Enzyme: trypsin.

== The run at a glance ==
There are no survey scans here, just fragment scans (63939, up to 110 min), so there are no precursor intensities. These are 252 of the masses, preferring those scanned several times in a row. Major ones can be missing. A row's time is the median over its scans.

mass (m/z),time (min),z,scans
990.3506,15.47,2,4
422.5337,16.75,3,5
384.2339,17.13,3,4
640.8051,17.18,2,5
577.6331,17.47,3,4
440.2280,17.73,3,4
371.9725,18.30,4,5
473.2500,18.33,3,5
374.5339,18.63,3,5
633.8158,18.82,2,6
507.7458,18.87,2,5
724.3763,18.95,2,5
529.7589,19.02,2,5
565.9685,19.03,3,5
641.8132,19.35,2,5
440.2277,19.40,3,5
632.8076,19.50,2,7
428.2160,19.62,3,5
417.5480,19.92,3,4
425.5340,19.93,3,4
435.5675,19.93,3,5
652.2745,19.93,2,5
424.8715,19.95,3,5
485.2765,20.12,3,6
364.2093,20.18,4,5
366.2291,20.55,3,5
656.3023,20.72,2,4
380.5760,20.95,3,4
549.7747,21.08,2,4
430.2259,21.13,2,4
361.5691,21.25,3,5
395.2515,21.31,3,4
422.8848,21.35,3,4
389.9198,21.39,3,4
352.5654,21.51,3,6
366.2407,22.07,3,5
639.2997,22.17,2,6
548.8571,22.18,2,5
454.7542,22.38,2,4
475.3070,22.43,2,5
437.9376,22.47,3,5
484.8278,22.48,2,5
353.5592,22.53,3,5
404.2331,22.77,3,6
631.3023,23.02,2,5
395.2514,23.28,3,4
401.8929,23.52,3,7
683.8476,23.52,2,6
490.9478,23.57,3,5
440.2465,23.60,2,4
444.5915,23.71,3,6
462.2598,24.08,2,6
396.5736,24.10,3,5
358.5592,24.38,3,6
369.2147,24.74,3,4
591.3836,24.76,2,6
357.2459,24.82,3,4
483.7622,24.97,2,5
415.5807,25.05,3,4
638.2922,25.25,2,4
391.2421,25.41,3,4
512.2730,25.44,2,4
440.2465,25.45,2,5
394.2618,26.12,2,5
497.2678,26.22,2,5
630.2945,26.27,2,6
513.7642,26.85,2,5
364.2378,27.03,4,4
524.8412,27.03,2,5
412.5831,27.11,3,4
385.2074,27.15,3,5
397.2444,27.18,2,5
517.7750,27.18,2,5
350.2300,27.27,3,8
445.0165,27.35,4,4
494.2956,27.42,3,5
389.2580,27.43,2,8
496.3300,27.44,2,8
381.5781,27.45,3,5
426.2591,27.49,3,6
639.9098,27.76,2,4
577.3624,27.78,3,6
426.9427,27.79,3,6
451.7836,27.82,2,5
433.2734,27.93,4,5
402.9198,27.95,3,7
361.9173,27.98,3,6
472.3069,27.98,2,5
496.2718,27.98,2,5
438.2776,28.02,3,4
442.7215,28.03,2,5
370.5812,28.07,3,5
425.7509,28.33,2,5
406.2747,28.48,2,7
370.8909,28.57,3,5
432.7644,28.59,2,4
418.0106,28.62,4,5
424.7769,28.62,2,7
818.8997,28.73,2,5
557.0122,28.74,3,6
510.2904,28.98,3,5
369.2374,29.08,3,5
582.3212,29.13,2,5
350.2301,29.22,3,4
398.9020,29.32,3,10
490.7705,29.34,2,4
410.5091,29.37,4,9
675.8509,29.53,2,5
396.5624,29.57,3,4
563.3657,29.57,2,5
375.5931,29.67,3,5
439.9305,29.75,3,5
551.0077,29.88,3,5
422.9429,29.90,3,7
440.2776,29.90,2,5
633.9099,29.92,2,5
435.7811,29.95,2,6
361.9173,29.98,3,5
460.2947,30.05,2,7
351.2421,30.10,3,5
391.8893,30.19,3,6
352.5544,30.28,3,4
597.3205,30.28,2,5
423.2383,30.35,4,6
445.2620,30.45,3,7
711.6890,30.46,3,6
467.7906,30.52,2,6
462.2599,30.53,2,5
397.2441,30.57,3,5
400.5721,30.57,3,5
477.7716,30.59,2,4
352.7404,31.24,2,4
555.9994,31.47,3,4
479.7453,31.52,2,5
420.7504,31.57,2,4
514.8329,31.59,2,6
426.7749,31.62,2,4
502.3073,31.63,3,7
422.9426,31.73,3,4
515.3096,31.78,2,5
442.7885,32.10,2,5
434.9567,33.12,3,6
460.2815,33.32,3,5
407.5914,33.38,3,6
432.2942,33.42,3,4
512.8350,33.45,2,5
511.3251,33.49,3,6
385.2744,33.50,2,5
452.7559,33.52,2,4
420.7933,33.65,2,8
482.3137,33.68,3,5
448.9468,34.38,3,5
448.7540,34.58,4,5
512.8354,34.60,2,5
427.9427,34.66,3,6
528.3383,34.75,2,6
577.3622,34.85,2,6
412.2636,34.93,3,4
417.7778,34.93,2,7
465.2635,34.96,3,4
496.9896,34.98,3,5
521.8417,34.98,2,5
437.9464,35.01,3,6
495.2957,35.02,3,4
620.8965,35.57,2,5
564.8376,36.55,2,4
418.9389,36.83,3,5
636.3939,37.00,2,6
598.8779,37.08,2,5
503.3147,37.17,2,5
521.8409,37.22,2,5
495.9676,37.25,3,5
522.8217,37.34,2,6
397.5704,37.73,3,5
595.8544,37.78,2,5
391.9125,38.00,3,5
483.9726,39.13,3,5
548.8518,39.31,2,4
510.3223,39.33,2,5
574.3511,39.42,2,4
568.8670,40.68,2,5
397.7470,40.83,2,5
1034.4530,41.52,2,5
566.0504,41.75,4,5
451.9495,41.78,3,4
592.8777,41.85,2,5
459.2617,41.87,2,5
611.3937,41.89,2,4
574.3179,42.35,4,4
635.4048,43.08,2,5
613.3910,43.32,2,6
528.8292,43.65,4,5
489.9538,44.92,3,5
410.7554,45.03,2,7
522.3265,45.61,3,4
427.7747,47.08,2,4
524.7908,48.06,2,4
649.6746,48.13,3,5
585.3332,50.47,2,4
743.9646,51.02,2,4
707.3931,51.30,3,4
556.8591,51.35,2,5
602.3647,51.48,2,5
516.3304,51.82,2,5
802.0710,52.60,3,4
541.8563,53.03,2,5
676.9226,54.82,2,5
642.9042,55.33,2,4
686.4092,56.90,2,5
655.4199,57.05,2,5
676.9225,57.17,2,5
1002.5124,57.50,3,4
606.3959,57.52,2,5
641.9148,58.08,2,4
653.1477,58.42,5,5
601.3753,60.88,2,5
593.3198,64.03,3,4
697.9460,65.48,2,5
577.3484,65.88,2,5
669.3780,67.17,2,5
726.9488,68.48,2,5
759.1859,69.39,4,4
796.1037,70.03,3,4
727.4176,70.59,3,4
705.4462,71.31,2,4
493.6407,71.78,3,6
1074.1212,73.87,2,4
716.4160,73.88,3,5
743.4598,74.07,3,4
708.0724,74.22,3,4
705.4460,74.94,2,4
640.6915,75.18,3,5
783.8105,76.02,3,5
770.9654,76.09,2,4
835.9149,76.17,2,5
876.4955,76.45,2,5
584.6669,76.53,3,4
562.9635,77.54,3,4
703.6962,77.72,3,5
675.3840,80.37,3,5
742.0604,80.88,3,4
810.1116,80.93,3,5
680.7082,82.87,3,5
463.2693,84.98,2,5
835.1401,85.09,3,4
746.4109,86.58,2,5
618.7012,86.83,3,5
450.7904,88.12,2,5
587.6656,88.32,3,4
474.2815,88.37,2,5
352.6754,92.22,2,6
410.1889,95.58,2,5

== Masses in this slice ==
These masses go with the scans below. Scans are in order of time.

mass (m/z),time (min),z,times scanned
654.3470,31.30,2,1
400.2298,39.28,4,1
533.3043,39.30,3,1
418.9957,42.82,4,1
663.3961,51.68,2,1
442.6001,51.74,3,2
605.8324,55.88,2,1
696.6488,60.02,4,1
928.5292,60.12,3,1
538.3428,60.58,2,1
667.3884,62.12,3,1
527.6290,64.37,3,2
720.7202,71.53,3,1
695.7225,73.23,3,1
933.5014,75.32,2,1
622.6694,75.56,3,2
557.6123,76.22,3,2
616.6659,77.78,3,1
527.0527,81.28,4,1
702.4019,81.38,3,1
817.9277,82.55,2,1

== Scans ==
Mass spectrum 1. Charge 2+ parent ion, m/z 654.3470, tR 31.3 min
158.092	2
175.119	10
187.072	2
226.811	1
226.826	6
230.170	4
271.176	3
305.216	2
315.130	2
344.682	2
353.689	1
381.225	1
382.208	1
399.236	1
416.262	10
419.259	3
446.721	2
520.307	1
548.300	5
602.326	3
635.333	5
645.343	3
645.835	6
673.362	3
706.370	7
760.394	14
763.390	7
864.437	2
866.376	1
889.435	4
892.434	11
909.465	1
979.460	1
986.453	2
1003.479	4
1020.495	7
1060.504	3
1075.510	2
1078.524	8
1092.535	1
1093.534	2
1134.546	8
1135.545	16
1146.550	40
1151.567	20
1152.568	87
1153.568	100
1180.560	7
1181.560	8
Possible sequences: {"(+304.21)-NESAGEQLR": "99%"}
Ions assigned:
158.092  y1-17
175.119  y1
271.176  y2-17
305.216  intact tag
315.130  internal GEQ
399.236  y3-17
416.262  y3
419.259  b1
520.307  a2
548.300  b2
602.326  y5
635.333  b3
645.343  parent-18(2+)
645.835  parent-17(2+)
673.362  y6
706.370  b4
760.394  y7
763.390  b5
864.437  a6
889.435  y8
892.434  b6
1020.495  b7

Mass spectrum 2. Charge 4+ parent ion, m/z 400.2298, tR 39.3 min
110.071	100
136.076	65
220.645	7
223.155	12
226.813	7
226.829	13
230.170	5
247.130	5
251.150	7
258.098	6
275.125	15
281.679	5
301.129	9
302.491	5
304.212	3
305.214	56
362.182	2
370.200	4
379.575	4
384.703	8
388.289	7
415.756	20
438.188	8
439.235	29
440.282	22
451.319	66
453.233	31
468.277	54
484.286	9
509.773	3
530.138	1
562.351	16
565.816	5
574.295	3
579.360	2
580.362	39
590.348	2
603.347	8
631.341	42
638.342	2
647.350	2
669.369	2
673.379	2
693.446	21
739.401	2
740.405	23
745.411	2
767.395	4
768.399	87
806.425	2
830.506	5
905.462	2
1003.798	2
Possible sequences: {"(+304.21)-YYHHIEK(+304.21)": "99%"}
Ions assigned:
110.071  immonium H
136.076  immonium Y
223.155  internal HI-28
247.130  internal HH-28
251.150  internal HI
275.125  internal HH
281.679  y2-18(2+)
301.129  internal YH
302.491  b4(3+)
305.214  intact tag
384.703  b3(2+)
415.756  y4(2+)
438.188  internal YHH
440.282  a1
451.319  y1
453.233  b4(2+)
468.277  b1
484.286  y5(2+)
509.773  b5(2+)
562.351  y2-18
565.816  y6(2+)
574.295  b6(2+)
580.362  y2
603.347  a2
631.341  b2
693.446  y3
740.405  a3
768.399  b3
830.506  y4
905.462  b4

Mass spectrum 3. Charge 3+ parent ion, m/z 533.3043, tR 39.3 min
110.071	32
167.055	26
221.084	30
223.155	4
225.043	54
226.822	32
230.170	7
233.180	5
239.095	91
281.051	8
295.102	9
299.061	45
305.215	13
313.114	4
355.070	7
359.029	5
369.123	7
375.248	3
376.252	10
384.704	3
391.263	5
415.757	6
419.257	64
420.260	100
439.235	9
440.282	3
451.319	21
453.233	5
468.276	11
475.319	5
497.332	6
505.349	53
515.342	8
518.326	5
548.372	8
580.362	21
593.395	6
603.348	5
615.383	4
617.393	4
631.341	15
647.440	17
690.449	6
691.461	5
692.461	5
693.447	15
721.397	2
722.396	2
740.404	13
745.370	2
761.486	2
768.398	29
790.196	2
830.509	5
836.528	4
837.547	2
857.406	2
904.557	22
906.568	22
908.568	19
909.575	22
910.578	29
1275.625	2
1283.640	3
The same neutral mass as scan 2, in a different charge state and at about the same time. Recurring here: that scan's b3, b3(2+), b4(2+), y1, y2, y3, y4 and y4(2+).
Possible sequences: {"(+304.21)-YYHHIEK(+304.21)": "99%"}
Ions assigned:
110.071  immonium H
305.215  intact tag
384.704  b3(2+)
415.757  y4(2+)
440.282  a1
451.319  y1
453.233  b4(2+)
468.276  b1
580.362  y2
603.348  a2
631.341  b2
693.447  y3
740.404  a3
768.398  b3
830.509  y4

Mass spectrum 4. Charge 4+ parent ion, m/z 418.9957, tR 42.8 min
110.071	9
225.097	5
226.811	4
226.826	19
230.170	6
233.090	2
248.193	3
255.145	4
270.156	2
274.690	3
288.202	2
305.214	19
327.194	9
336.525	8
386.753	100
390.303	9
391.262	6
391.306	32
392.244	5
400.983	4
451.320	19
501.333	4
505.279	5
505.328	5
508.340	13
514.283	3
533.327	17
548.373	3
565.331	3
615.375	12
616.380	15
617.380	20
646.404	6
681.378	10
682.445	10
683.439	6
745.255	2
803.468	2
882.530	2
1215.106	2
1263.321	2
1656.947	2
Possible sequences: {"(+304.21)-DLLHSHGTGK(+304.21)": "99%"}
Ions assigned:
110.071  immonium H
305.214  intact tag
336.525  b6(3+)
451.320  y1
505.279  y7-18(2+)
505.328  a2
508.340  y2
514.283  y7(2+)
533.327  b2
646.404  b3
803.468  y5

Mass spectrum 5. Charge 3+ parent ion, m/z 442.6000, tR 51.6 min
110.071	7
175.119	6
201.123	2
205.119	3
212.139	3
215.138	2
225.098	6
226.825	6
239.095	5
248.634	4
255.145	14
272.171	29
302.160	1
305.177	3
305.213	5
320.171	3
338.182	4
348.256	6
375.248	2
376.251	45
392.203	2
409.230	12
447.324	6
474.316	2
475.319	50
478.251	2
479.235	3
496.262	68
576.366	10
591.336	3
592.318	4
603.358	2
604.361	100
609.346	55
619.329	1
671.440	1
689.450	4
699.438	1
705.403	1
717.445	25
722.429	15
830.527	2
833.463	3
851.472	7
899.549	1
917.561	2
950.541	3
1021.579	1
Possible sequences: {"(+304.21)-AVEILSHPR": "99%"}
Ions assigned:
110.071  immonium H
175.119  y1
201.123  internal LS
205.119  y3(2+)
225.098  internal SH
248.634  y4(2+)
255.145  y2-17
272.171  y2
305.177  y5(2+)
305.213  intact tag
320.171  internal LSH-18
338.182  internal LSH
348.256  a1
376.251  b1
392.203  y3-17
409.230  y3
447.324  a2
475.319  b2
478.251  y4-18
479.235  y4-17
496.262  y4
576.366  a3
591.336  y5-18
592.318  y5-17
604.361  b3
609.346  y5
689.450  a4
699.438  b4-18
705.403  y6-17
717.445  b4
722.429  y6
830.527  b5
833.463  y7-18
851.472  y7
899.549  b6-18
917.561  b6
950.541  y8

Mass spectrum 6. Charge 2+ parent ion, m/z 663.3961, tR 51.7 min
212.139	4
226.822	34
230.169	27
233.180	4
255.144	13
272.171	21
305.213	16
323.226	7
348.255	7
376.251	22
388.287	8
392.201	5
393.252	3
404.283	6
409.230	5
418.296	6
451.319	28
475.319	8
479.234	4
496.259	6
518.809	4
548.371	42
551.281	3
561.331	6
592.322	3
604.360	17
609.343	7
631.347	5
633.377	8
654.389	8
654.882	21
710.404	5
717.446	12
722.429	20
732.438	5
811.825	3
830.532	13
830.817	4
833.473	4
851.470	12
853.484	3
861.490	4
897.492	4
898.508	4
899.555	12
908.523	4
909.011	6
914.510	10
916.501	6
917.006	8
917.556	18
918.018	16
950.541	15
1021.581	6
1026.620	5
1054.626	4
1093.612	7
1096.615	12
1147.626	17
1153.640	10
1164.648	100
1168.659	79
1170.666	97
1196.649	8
The same neutral mass as scan 5, at another charge and at about the same time. The peaks in common include that scan's b6, y2, y3, y4, y5, y6, y7 and y8.
Possible sequences: {"(+304.21)-AVEILSHPR": "99%"}
Ions assigned:
255.144  y2-17
272.171  y2
305.213  intact tag
348.255  a1
376.251  b1
392.201  y3-17
409.230  y3
475.319  b2
479.234  y4-17
496.259  y4
518.809  b7-18(2+)
592.322  y5-17
604.360  b3
609.343  y5
654.389  parent-18(2+)
654.882  parent-17(2+)
717.446  b4
722.429  y6
830.532  b5
851.470  y7
899.555  b6-18
917.556  b6
950.541  y8
1026.620  a7
1054.626  b7

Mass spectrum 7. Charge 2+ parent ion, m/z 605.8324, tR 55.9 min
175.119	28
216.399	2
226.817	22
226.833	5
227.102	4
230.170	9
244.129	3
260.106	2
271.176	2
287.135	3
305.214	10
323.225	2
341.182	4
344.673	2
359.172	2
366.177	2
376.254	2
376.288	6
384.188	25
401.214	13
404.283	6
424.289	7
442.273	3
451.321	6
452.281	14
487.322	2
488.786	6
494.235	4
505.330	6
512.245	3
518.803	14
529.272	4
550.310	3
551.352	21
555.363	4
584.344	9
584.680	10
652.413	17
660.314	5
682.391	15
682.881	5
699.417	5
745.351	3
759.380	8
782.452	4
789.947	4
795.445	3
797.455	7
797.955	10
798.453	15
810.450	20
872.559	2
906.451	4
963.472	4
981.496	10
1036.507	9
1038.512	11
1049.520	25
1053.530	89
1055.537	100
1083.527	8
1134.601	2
Possible sequences: {"(+304.21)-FVMQPER": "98%"}
Ions assigned:
175.119  y1
287.135  y2-17
305.214  intact tag
359.172  internal VMQ
384.188  y3-17
401.214  y3
424.289  a1
452.281  b1
512.245  y4-17
529.272  y4
551.352  b2
660.314  y5
682.391  b3
759.380  y6
782.452  a4
810.450  b4

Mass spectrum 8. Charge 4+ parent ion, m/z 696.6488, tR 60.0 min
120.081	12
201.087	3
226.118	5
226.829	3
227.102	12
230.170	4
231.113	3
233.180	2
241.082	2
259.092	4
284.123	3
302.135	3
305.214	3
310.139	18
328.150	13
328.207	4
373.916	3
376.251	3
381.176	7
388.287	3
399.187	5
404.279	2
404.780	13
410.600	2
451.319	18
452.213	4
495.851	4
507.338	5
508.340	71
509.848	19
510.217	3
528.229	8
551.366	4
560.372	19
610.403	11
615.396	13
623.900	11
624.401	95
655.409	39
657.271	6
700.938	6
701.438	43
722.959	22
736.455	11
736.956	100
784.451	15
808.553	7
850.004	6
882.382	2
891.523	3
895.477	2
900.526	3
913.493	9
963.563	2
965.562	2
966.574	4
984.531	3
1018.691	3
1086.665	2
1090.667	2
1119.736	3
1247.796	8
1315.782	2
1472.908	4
Possible sequences: {"(+304.21)-AK(+304.21)PITQPGAPETAEEFGK(+304.21)": "99%"}
Ions assigned:
120.081  immonium F
201.087  internal AE
226.118  internal QP
227.102  internal PE
241.082  internal EE-18
259.092  internal EE
284.123  internal ETA-18
302.135  internal ETA
305.214  intact tag
310.139  internal PET-18
328.150  internal PET
328.207  y3(2+)
376.251  b1
399.187  internal APET
404.780  b2(2+)
451.319  y1
452.213  internal PGAPE
508.340  y2
509.848  b4(2+)
528.229  internal PETAE
551.366  b5-18(2+)
560.372  b5(2+)
615.396  b6-18(2+)
624.401  b6(2+)
655.409  y3
657.271  internal PETAEE
701.438  b8(2+)
736.956  b9(2+)
784.451  y4
808.553  b2
850.004  b11(2+)
891.523  b12-18(2+)
895.477  y5-18
900.526  b12(2+)
913.493  y5
984.531  y6
1018.691  b4
1119.736  b5
1247.796  b6
1472.908  b9

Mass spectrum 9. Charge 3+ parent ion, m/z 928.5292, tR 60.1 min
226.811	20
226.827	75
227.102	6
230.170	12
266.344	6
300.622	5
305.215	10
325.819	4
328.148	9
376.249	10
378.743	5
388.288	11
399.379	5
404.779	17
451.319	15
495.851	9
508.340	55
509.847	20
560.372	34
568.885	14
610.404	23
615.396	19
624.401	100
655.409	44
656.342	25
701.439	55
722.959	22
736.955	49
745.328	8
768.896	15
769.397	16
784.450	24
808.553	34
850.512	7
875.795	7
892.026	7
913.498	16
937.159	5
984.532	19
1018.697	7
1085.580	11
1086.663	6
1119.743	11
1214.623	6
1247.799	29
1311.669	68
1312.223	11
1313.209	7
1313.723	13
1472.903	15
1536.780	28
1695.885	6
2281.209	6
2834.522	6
The same neutral mass as scan 8, at another charge and at about the same time. Shared peaks include scan 8's b9, b9(2+), y1, y2, y3, y4, y5 and y6.
Possible sequences: {"(+304.21)-AK(+304.21)PITQPGAPETAEEFGK(+304.21)": "99%"}
Ions assigned:
227.102  internal PE
305.215  intact tag
328.148  internal PET
376.249  b1
404.779  b2(2+)
451.319  y1
508.340  y2
509.847  b4(2+)
560.372  b5(2+)
615.396  b6-18(2+)
624.401  b6(2+)
655.409  y3
656.342  y9(2+)
701.439  b8(2+)
736.955  b9(2+)
768.896  y12(2+)
769.397  y12(2+) M+1
784.450  y4
808.553  b2
913.498  y5
984.532  y6
1018.697  b4
1085.580  y7
1119.743  b5
1214.623  y8
1247.799  b6
1311.669  y9
1472.903  b9
1536.780  y12

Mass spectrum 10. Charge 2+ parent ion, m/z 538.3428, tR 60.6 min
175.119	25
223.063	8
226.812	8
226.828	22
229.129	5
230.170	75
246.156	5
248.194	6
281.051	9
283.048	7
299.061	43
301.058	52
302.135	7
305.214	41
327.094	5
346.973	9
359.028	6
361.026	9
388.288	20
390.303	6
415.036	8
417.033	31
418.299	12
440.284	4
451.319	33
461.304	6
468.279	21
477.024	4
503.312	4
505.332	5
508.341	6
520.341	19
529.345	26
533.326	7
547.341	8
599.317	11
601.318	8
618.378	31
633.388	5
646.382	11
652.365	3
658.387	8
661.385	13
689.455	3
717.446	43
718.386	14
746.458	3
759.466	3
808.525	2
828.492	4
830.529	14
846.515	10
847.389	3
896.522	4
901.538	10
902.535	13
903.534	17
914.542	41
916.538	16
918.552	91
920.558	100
Possible sequences: {"(+304.21)-IEAVIAR": "50%", "(+304.21)-IEAVLAR": "50%"}
Ions assigned (first sequence):
175.119  y1
229.129  y2-17
246.156  y2
305.214  intact tag
390.303  a1
418.299  b1
529.345  y5
547.341  b2
618.378  b3
658.387  y6
689.455  a4
717.446  b4
830.529  b5
Probably mixed in: (+304.21)-GVGQIHPIFADR [z=3] - b2 461.304, b4 646.382, y6 718.386, b5 759.466, b6 896.522

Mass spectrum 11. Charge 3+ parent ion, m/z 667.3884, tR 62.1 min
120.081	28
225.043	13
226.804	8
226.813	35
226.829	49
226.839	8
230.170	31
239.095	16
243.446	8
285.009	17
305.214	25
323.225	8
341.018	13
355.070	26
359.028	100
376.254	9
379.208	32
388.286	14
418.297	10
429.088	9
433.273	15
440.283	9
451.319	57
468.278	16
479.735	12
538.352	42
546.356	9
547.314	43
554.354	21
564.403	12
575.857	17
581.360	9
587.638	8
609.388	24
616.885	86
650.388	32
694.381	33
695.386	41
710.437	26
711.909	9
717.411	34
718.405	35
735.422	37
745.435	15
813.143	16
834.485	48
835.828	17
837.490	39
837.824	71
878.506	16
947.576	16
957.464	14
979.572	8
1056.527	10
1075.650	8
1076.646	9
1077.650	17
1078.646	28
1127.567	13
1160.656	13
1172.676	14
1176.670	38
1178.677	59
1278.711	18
Possible sequences: {"(+304.21)-ITDTVIGTGQTASK(+304.21)": "99%"}
Ions assigned:
305.214  intact tag
418.297  b1
451.319  y1
538.352  y2
609.388  y3
710.437  y4
717.411  b4-18
735.422  b4
834.485  b5
947.576  b6

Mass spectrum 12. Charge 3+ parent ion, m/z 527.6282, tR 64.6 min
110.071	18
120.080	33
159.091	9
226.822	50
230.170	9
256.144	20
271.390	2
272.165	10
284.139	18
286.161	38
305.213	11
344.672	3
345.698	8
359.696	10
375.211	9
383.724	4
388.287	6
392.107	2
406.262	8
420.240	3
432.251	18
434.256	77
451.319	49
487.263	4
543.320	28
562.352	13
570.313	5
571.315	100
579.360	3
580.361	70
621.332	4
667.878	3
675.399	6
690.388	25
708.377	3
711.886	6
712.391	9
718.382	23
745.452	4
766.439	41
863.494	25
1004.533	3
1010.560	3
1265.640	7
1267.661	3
Possible sequences: {"(+304.21)-EHFPWEK(+304.21)": "99%"}
Ions assigned:
110.071  immonium H
120.080  immonium F
159.091  immonium W
256.144  internal PW-28
284.139  internal PW
286.161  b2(2+)
305.213  intact tag
359.696  b3(2+)
375.211  y3-17(2+)
383.724  y3(2+)
406.262  a1
432.251  y4(2+)
434.256  b1
451.319  y1
543.320  a2
562.352  y2-18
571.315  b2
580.361  y2
690.388  a3
718.382  b3
766.439  y3
863.494  y4
1010.560  y5

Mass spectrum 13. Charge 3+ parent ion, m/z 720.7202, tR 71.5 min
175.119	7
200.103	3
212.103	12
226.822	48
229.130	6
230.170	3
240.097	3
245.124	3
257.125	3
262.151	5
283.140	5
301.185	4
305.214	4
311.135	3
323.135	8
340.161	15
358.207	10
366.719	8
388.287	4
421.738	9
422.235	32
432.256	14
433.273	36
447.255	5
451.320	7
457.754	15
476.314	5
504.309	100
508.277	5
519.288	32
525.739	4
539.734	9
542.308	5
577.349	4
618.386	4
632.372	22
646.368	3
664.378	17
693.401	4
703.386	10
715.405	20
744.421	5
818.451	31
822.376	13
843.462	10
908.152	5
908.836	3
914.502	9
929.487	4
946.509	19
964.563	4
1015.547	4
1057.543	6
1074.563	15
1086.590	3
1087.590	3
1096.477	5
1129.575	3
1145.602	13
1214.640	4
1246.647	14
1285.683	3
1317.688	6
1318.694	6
Possible sequences: {"(+304.21)-QAPNQATAQQWISGLSR": "99%"}
Ions assigned:
175.119  y1
200.103  internal QA
212.103  internal PN
229.130  internal QQ-28
245.124  y2-17
257.125  internal QQ
262.151  y2
283.140  internal APN
305.214  intact tag
340.161  internal PNQ
358.207  y3-17
432.256  y4
433.273  b1
476.314  a2
504.309  b2
519.288  y5
632.372  y6
715.405  b4
818.451  y7
843.462  b5
914.502  b6
929.487  y8-17
946.509  y8
1015.547  b7
1057.543  y9-17
1074.563  y9
1086.590  b8
1087.590  b8 M+1
1145.602  y10
1214.640  b9
1246.647  y11
1317.688  y12
1318.694  y12 M+1

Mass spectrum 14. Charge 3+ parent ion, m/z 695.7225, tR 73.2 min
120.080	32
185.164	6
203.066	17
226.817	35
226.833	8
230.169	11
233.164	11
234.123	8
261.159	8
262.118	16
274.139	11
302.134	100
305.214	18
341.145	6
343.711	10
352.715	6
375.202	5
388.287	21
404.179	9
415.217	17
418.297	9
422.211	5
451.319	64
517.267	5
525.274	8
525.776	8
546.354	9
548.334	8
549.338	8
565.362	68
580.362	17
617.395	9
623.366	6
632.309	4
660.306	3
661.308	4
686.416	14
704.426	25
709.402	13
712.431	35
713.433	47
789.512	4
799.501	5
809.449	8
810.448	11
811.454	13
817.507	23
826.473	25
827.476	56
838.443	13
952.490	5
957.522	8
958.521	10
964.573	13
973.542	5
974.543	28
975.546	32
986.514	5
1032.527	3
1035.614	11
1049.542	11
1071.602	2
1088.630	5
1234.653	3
Possible sequences: {"(+304.21)-IQASLFAPNEEEK(+304.21) at M+1": "99%"}
Ions assigned:
120.080  immonium F
305.214  intact tag
341.145  internal PNE
418.297  b1
451.319  y1
525.274  y6(2+)
525.776  y6(2+) M+1
546.354  b2
580.362  y2
617.395  b3
686.416  b4-18
704.426  b4
709.402  y3
789.512  a5
799.501  b5-18
817.507  b5
838.443  y4
952.490  y5
964.573  b6
1035.614  b7
1049.542  y6

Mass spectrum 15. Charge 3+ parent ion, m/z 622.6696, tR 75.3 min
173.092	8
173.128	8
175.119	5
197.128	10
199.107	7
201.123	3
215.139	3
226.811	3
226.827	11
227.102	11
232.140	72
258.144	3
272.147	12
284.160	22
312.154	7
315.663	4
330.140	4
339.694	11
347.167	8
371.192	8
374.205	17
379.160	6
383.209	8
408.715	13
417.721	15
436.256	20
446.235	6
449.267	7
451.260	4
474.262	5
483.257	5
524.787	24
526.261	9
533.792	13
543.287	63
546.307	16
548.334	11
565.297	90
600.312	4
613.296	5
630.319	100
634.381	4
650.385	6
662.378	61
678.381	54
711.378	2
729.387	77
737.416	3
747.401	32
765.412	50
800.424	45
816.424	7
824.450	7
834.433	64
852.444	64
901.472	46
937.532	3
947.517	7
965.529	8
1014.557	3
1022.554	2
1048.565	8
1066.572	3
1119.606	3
Possible sequences: {"(+304.21)-MELSSLTAVSPVDGR": "99%"}
Ions assigned:
173.092  internal TA
173.128  internal LS-28
175.119  y1
197.128  internal PV
201.123  internal LS
215.139  internal LT
232.140  y2
258.144  internal AVS
272.147  y5(2+)
284.160  internal VSP
312.154  internal PVD
315.663  y6(2+)
330.140  y3-17
347.167  y3
436.256  b1
446.235  y4
526.261  y5-17
543.287  y5
565.297  b2
613.296  y6-17
630.319  y6
650.385  a3
678.381  b3
711.378  y7-18
729.387  y7
737.416  a4
747.401  b4-18
765.412  b4
800.424  y8
824.450  a5
834.433  b5-18
852.444  b5
901.472  y9
937.532  a6
947.517  b6-18
965.529  b6
1014.557  y10
1048.565  b7-18
1066.572  b7
1119.606  b8-18

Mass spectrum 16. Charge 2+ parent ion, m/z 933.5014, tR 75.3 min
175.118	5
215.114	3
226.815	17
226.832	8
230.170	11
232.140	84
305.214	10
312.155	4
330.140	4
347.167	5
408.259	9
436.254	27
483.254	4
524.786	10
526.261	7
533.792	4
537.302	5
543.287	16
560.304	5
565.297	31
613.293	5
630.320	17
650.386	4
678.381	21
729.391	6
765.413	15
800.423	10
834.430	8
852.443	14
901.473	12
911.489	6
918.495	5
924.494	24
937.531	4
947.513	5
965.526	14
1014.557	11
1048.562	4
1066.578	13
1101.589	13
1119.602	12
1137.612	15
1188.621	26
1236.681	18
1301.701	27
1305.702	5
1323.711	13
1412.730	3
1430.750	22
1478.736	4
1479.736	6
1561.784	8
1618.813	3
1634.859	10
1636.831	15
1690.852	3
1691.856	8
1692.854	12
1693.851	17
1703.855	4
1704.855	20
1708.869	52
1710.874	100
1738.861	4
The same neutral mass as scan 15, in a different charge state and at about the same time. Shared peaks include that scan's y2, y3, y5, y6, y7, y8, y9 and y10.
Possible sequences: {"(+304.21)-MELSSLTAVSPVDGR": "99%"}
Ions assigned:
175.118  y1
215.114  y2-17
232.140  y2
305.214  intact tag
312.155  internal PVD
330.140  y3-17
347.167  y3
408.259  a1
436.254  b1
526.261  y5-17
537.302  a2
543.287  y5
565.297  b2
613.293  y6-17
630.320  y6
650.386  a3
678.381  b3
729.391  y7
765.413  b4
800.423  y8
834.430  b5-18
852.443  b5
901.473  y9
924.494  parent-18(2+)
937.531  a6
947.513  b6-18
965.526  b6
1014.557  y10
1048.562  b7-18
1066.578  b7
1101.589  y11
1119.602  b8-18
1137.612  b8
1188.621  y12
1236.681  b9
1301.701  y13
1305.702  b10-18
1323.711  b10
1412.730  y14-18
1430.750  y14
1634.859  b13

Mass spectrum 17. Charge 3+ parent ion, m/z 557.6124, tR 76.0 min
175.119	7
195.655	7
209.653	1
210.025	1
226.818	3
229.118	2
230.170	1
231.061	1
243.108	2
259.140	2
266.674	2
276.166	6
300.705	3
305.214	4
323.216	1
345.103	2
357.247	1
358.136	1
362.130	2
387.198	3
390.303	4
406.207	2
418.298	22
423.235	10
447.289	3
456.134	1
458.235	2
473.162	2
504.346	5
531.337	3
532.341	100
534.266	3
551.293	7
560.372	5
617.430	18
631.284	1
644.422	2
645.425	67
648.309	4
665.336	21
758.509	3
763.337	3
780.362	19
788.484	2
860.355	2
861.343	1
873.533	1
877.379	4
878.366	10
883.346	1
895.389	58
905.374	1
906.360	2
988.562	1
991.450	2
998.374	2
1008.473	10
Possible sequences: unassigned

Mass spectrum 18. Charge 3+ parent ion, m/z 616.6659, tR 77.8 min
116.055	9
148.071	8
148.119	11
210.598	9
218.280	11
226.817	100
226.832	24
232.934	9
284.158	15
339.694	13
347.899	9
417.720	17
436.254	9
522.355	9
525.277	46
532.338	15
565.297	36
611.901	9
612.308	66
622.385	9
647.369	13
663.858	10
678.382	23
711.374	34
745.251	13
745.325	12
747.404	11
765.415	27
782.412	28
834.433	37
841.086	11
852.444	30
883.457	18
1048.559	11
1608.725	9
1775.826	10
Against scan 15, the neutral mass is about 18.01 Da lighter. The peaks in common include scan 15's b1, b2, b3, b4 and b5. Shifted by that mass: scan 15's y5 to 525.277, y6 to 612.308, y7 to 711.374, y8 to 782.412, y9 to 883.457.
Possible sequences: {"(+304.21)-MELSSLTAVSPVD(-18.01)GR": "85%"}
Ions assigned:
284.158  internal VSP
436.254  b1
525.277  y5
565.297  b2
612.308  y6
678.382  b3
711.374  y7
747.404  b4-18
765.415  b4
782.412  y8
834.433  b5-18
852.444  b5
883.457  y9
1048.559  b7-18

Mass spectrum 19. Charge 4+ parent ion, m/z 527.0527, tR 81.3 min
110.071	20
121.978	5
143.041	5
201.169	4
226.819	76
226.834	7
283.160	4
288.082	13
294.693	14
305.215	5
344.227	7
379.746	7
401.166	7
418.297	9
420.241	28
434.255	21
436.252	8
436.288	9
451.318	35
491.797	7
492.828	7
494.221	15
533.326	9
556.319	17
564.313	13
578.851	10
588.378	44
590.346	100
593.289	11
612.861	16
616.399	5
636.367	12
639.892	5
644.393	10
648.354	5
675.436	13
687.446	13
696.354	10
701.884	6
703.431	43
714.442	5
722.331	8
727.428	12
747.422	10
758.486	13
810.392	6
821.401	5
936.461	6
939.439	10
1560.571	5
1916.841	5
Possible sequences: {"(+304.21)-DIGIMDGDLLAVHK(+304.21)": "99%"}
Ions assigned:
110.071  immonium H
288.082  internal DGD
294.693  y2(2+)
305.215  intact tag
344.227  y3(2+)
379.746  y4(2+)
401.166  internal DGDL
420.241  b1
436.288  y5(2+)
451.318  y1
492.828  y6(2+)
533.326  b2
578.851  y8(2+)
588.378  y2
590.346  b3
636.367  y9(2+)
675.436  a4
687.446  y3
701.884  y10(2+)
703.431  b4
758.486  y4

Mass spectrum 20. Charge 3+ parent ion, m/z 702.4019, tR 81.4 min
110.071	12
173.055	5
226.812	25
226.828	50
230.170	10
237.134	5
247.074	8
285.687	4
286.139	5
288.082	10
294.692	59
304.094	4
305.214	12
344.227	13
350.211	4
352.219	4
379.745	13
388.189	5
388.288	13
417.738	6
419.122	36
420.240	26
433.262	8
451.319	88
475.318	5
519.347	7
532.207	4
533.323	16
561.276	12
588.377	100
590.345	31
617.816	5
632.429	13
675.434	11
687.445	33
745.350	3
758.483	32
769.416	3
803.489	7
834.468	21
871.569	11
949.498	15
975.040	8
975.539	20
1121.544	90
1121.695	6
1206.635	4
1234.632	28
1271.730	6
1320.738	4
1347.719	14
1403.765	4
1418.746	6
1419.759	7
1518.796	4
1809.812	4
The same neutral mass as scan 19, in a different charge state and at about the same time. The peaks in common include that scan's b3, y1, y2, y2(2+), y3, y3(2+), y4 and y4(2+).
Possible sequences: {"(+304.21)-DIGIMDGDLLAVHK(+304.21)": "99%"}
Ions assigned:
110.071  immonium H
173.055  internal DG
237.134  internal VH
247.074  internal MD
286.139  internal GDL
288.082  internal DGD
294.692  y2(2+)
304.094  internal MDG
305.214  intact tag
344.227  y3(2+)
379.745  y4(2+)
419.122  internal MDGD
420.240  b1
451.319  y1
533.323  b2
588.377  y2
590.345  b3
687.445  y3
758.483  y4
834.468  b5
871.569  y5
949.498  b6
1121.544  b8
1206.635  a9
1234.632  b9
1271.730  y9
1347.719  b10
1418.746  b11
1419.759  b11 M+1

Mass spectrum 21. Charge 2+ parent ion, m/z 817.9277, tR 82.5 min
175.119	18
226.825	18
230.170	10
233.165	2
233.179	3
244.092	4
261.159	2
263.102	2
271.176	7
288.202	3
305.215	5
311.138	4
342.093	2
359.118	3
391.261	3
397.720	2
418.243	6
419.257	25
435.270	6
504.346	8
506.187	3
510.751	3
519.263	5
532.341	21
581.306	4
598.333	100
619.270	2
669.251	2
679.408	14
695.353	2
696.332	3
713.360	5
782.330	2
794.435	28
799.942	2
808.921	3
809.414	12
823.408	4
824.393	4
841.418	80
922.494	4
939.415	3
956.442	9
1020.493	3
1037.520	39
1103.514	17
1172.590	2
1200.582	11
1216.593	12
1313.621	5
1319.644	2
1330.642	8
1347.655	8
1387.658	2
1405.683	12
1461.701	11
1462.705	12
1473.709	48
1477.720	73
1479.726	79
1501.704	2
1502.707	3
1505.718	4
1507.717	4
Possible sequences: {"(+304.21)-NIFDQDYFIR": "99%"}
Ions assigned:
175.119  y1
233.165  internal IF-28
244.092  internal DQ
261.159  internal IF
263.102  internal FD
271.176  y2-17
288.202  y2
305.215  intact tag
311.138  internal YF
359.118  internal DQD
391.261  a1
418.243  y3-17
419.257  b1
435.270  y3
504.346  a2
506.187  internal FDQD
532.341  b2
581.306  y4-17
598.333  y4
679.408  b3
695.353  y5-18
696.332  y5-17
713.360  y5
794.435  b4
808.921  parent-18(2+)
809.414  parent-17(2+)
823.408  y6-18
824.393  y6-17
841.418  y6
922.494  b5
939.415  y7-17
956.442  y7
1020.493  b6-17
1037.520  b6
1103.514  y8
1172.590  a7
1200.582  b7
1216.593  y9
1347.655  b8

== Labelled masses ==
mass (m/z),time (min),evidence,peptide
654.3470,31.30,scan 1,(+304.21)-NESAGEQLR
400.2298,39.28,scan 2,(+304.21)-YYHHIEK(+304.21)
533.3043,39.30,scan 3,(+304.21)-YYHHIEK(+304.21)
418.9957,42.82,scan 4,(+304.21)-DLLHSHGTGK(+304.21)
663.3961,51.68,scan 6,(+304.21)-AVEILSHPR
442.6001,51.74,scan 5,(+304.21)-AVEILSHPR
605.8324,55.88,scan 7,(+304.21)-FVMQPER
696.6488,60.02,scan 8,(+304.21)-AK(+304.21)PITQPGAPETAEEFGK(+304.21)
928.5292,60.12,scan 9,(+304.21)-AK(+304.21)PITQPGAPETAEEFGK(+304.21)
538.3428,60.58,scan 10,(+304.21)-IEAVIAR (I or L uncertain)
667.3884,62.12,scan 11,(+304.21)-ITDTVIGTGQTASK(+304.21)
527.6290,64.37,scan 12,(+304.21)-EHFPWEK(+304.21)
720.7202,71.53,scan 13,(+304.21)-QAPNQATAQQWISGLSR
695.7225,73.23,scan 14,(+304.21)-IQASLFAPNEEEK(+304.21) at M+1
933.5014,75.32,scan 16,(+304.21)-MELSSLTAVSPVDGR
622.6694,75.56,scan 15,(+304.21)-MELSSLTAVSPVDGR
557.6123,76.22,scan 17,unknown
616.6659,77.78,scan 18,(+304.21)-MELSSLTAVSPVD(-18.01)GR
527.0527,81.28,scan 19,(+304.21)-DIGIMDGDLLAVHK(+304.21)
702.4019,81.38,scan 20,(+304.21)-DIGIMDGDLLAVHK(+304.21)
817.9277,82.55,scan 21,(+304.21)-NIFDQDYFIR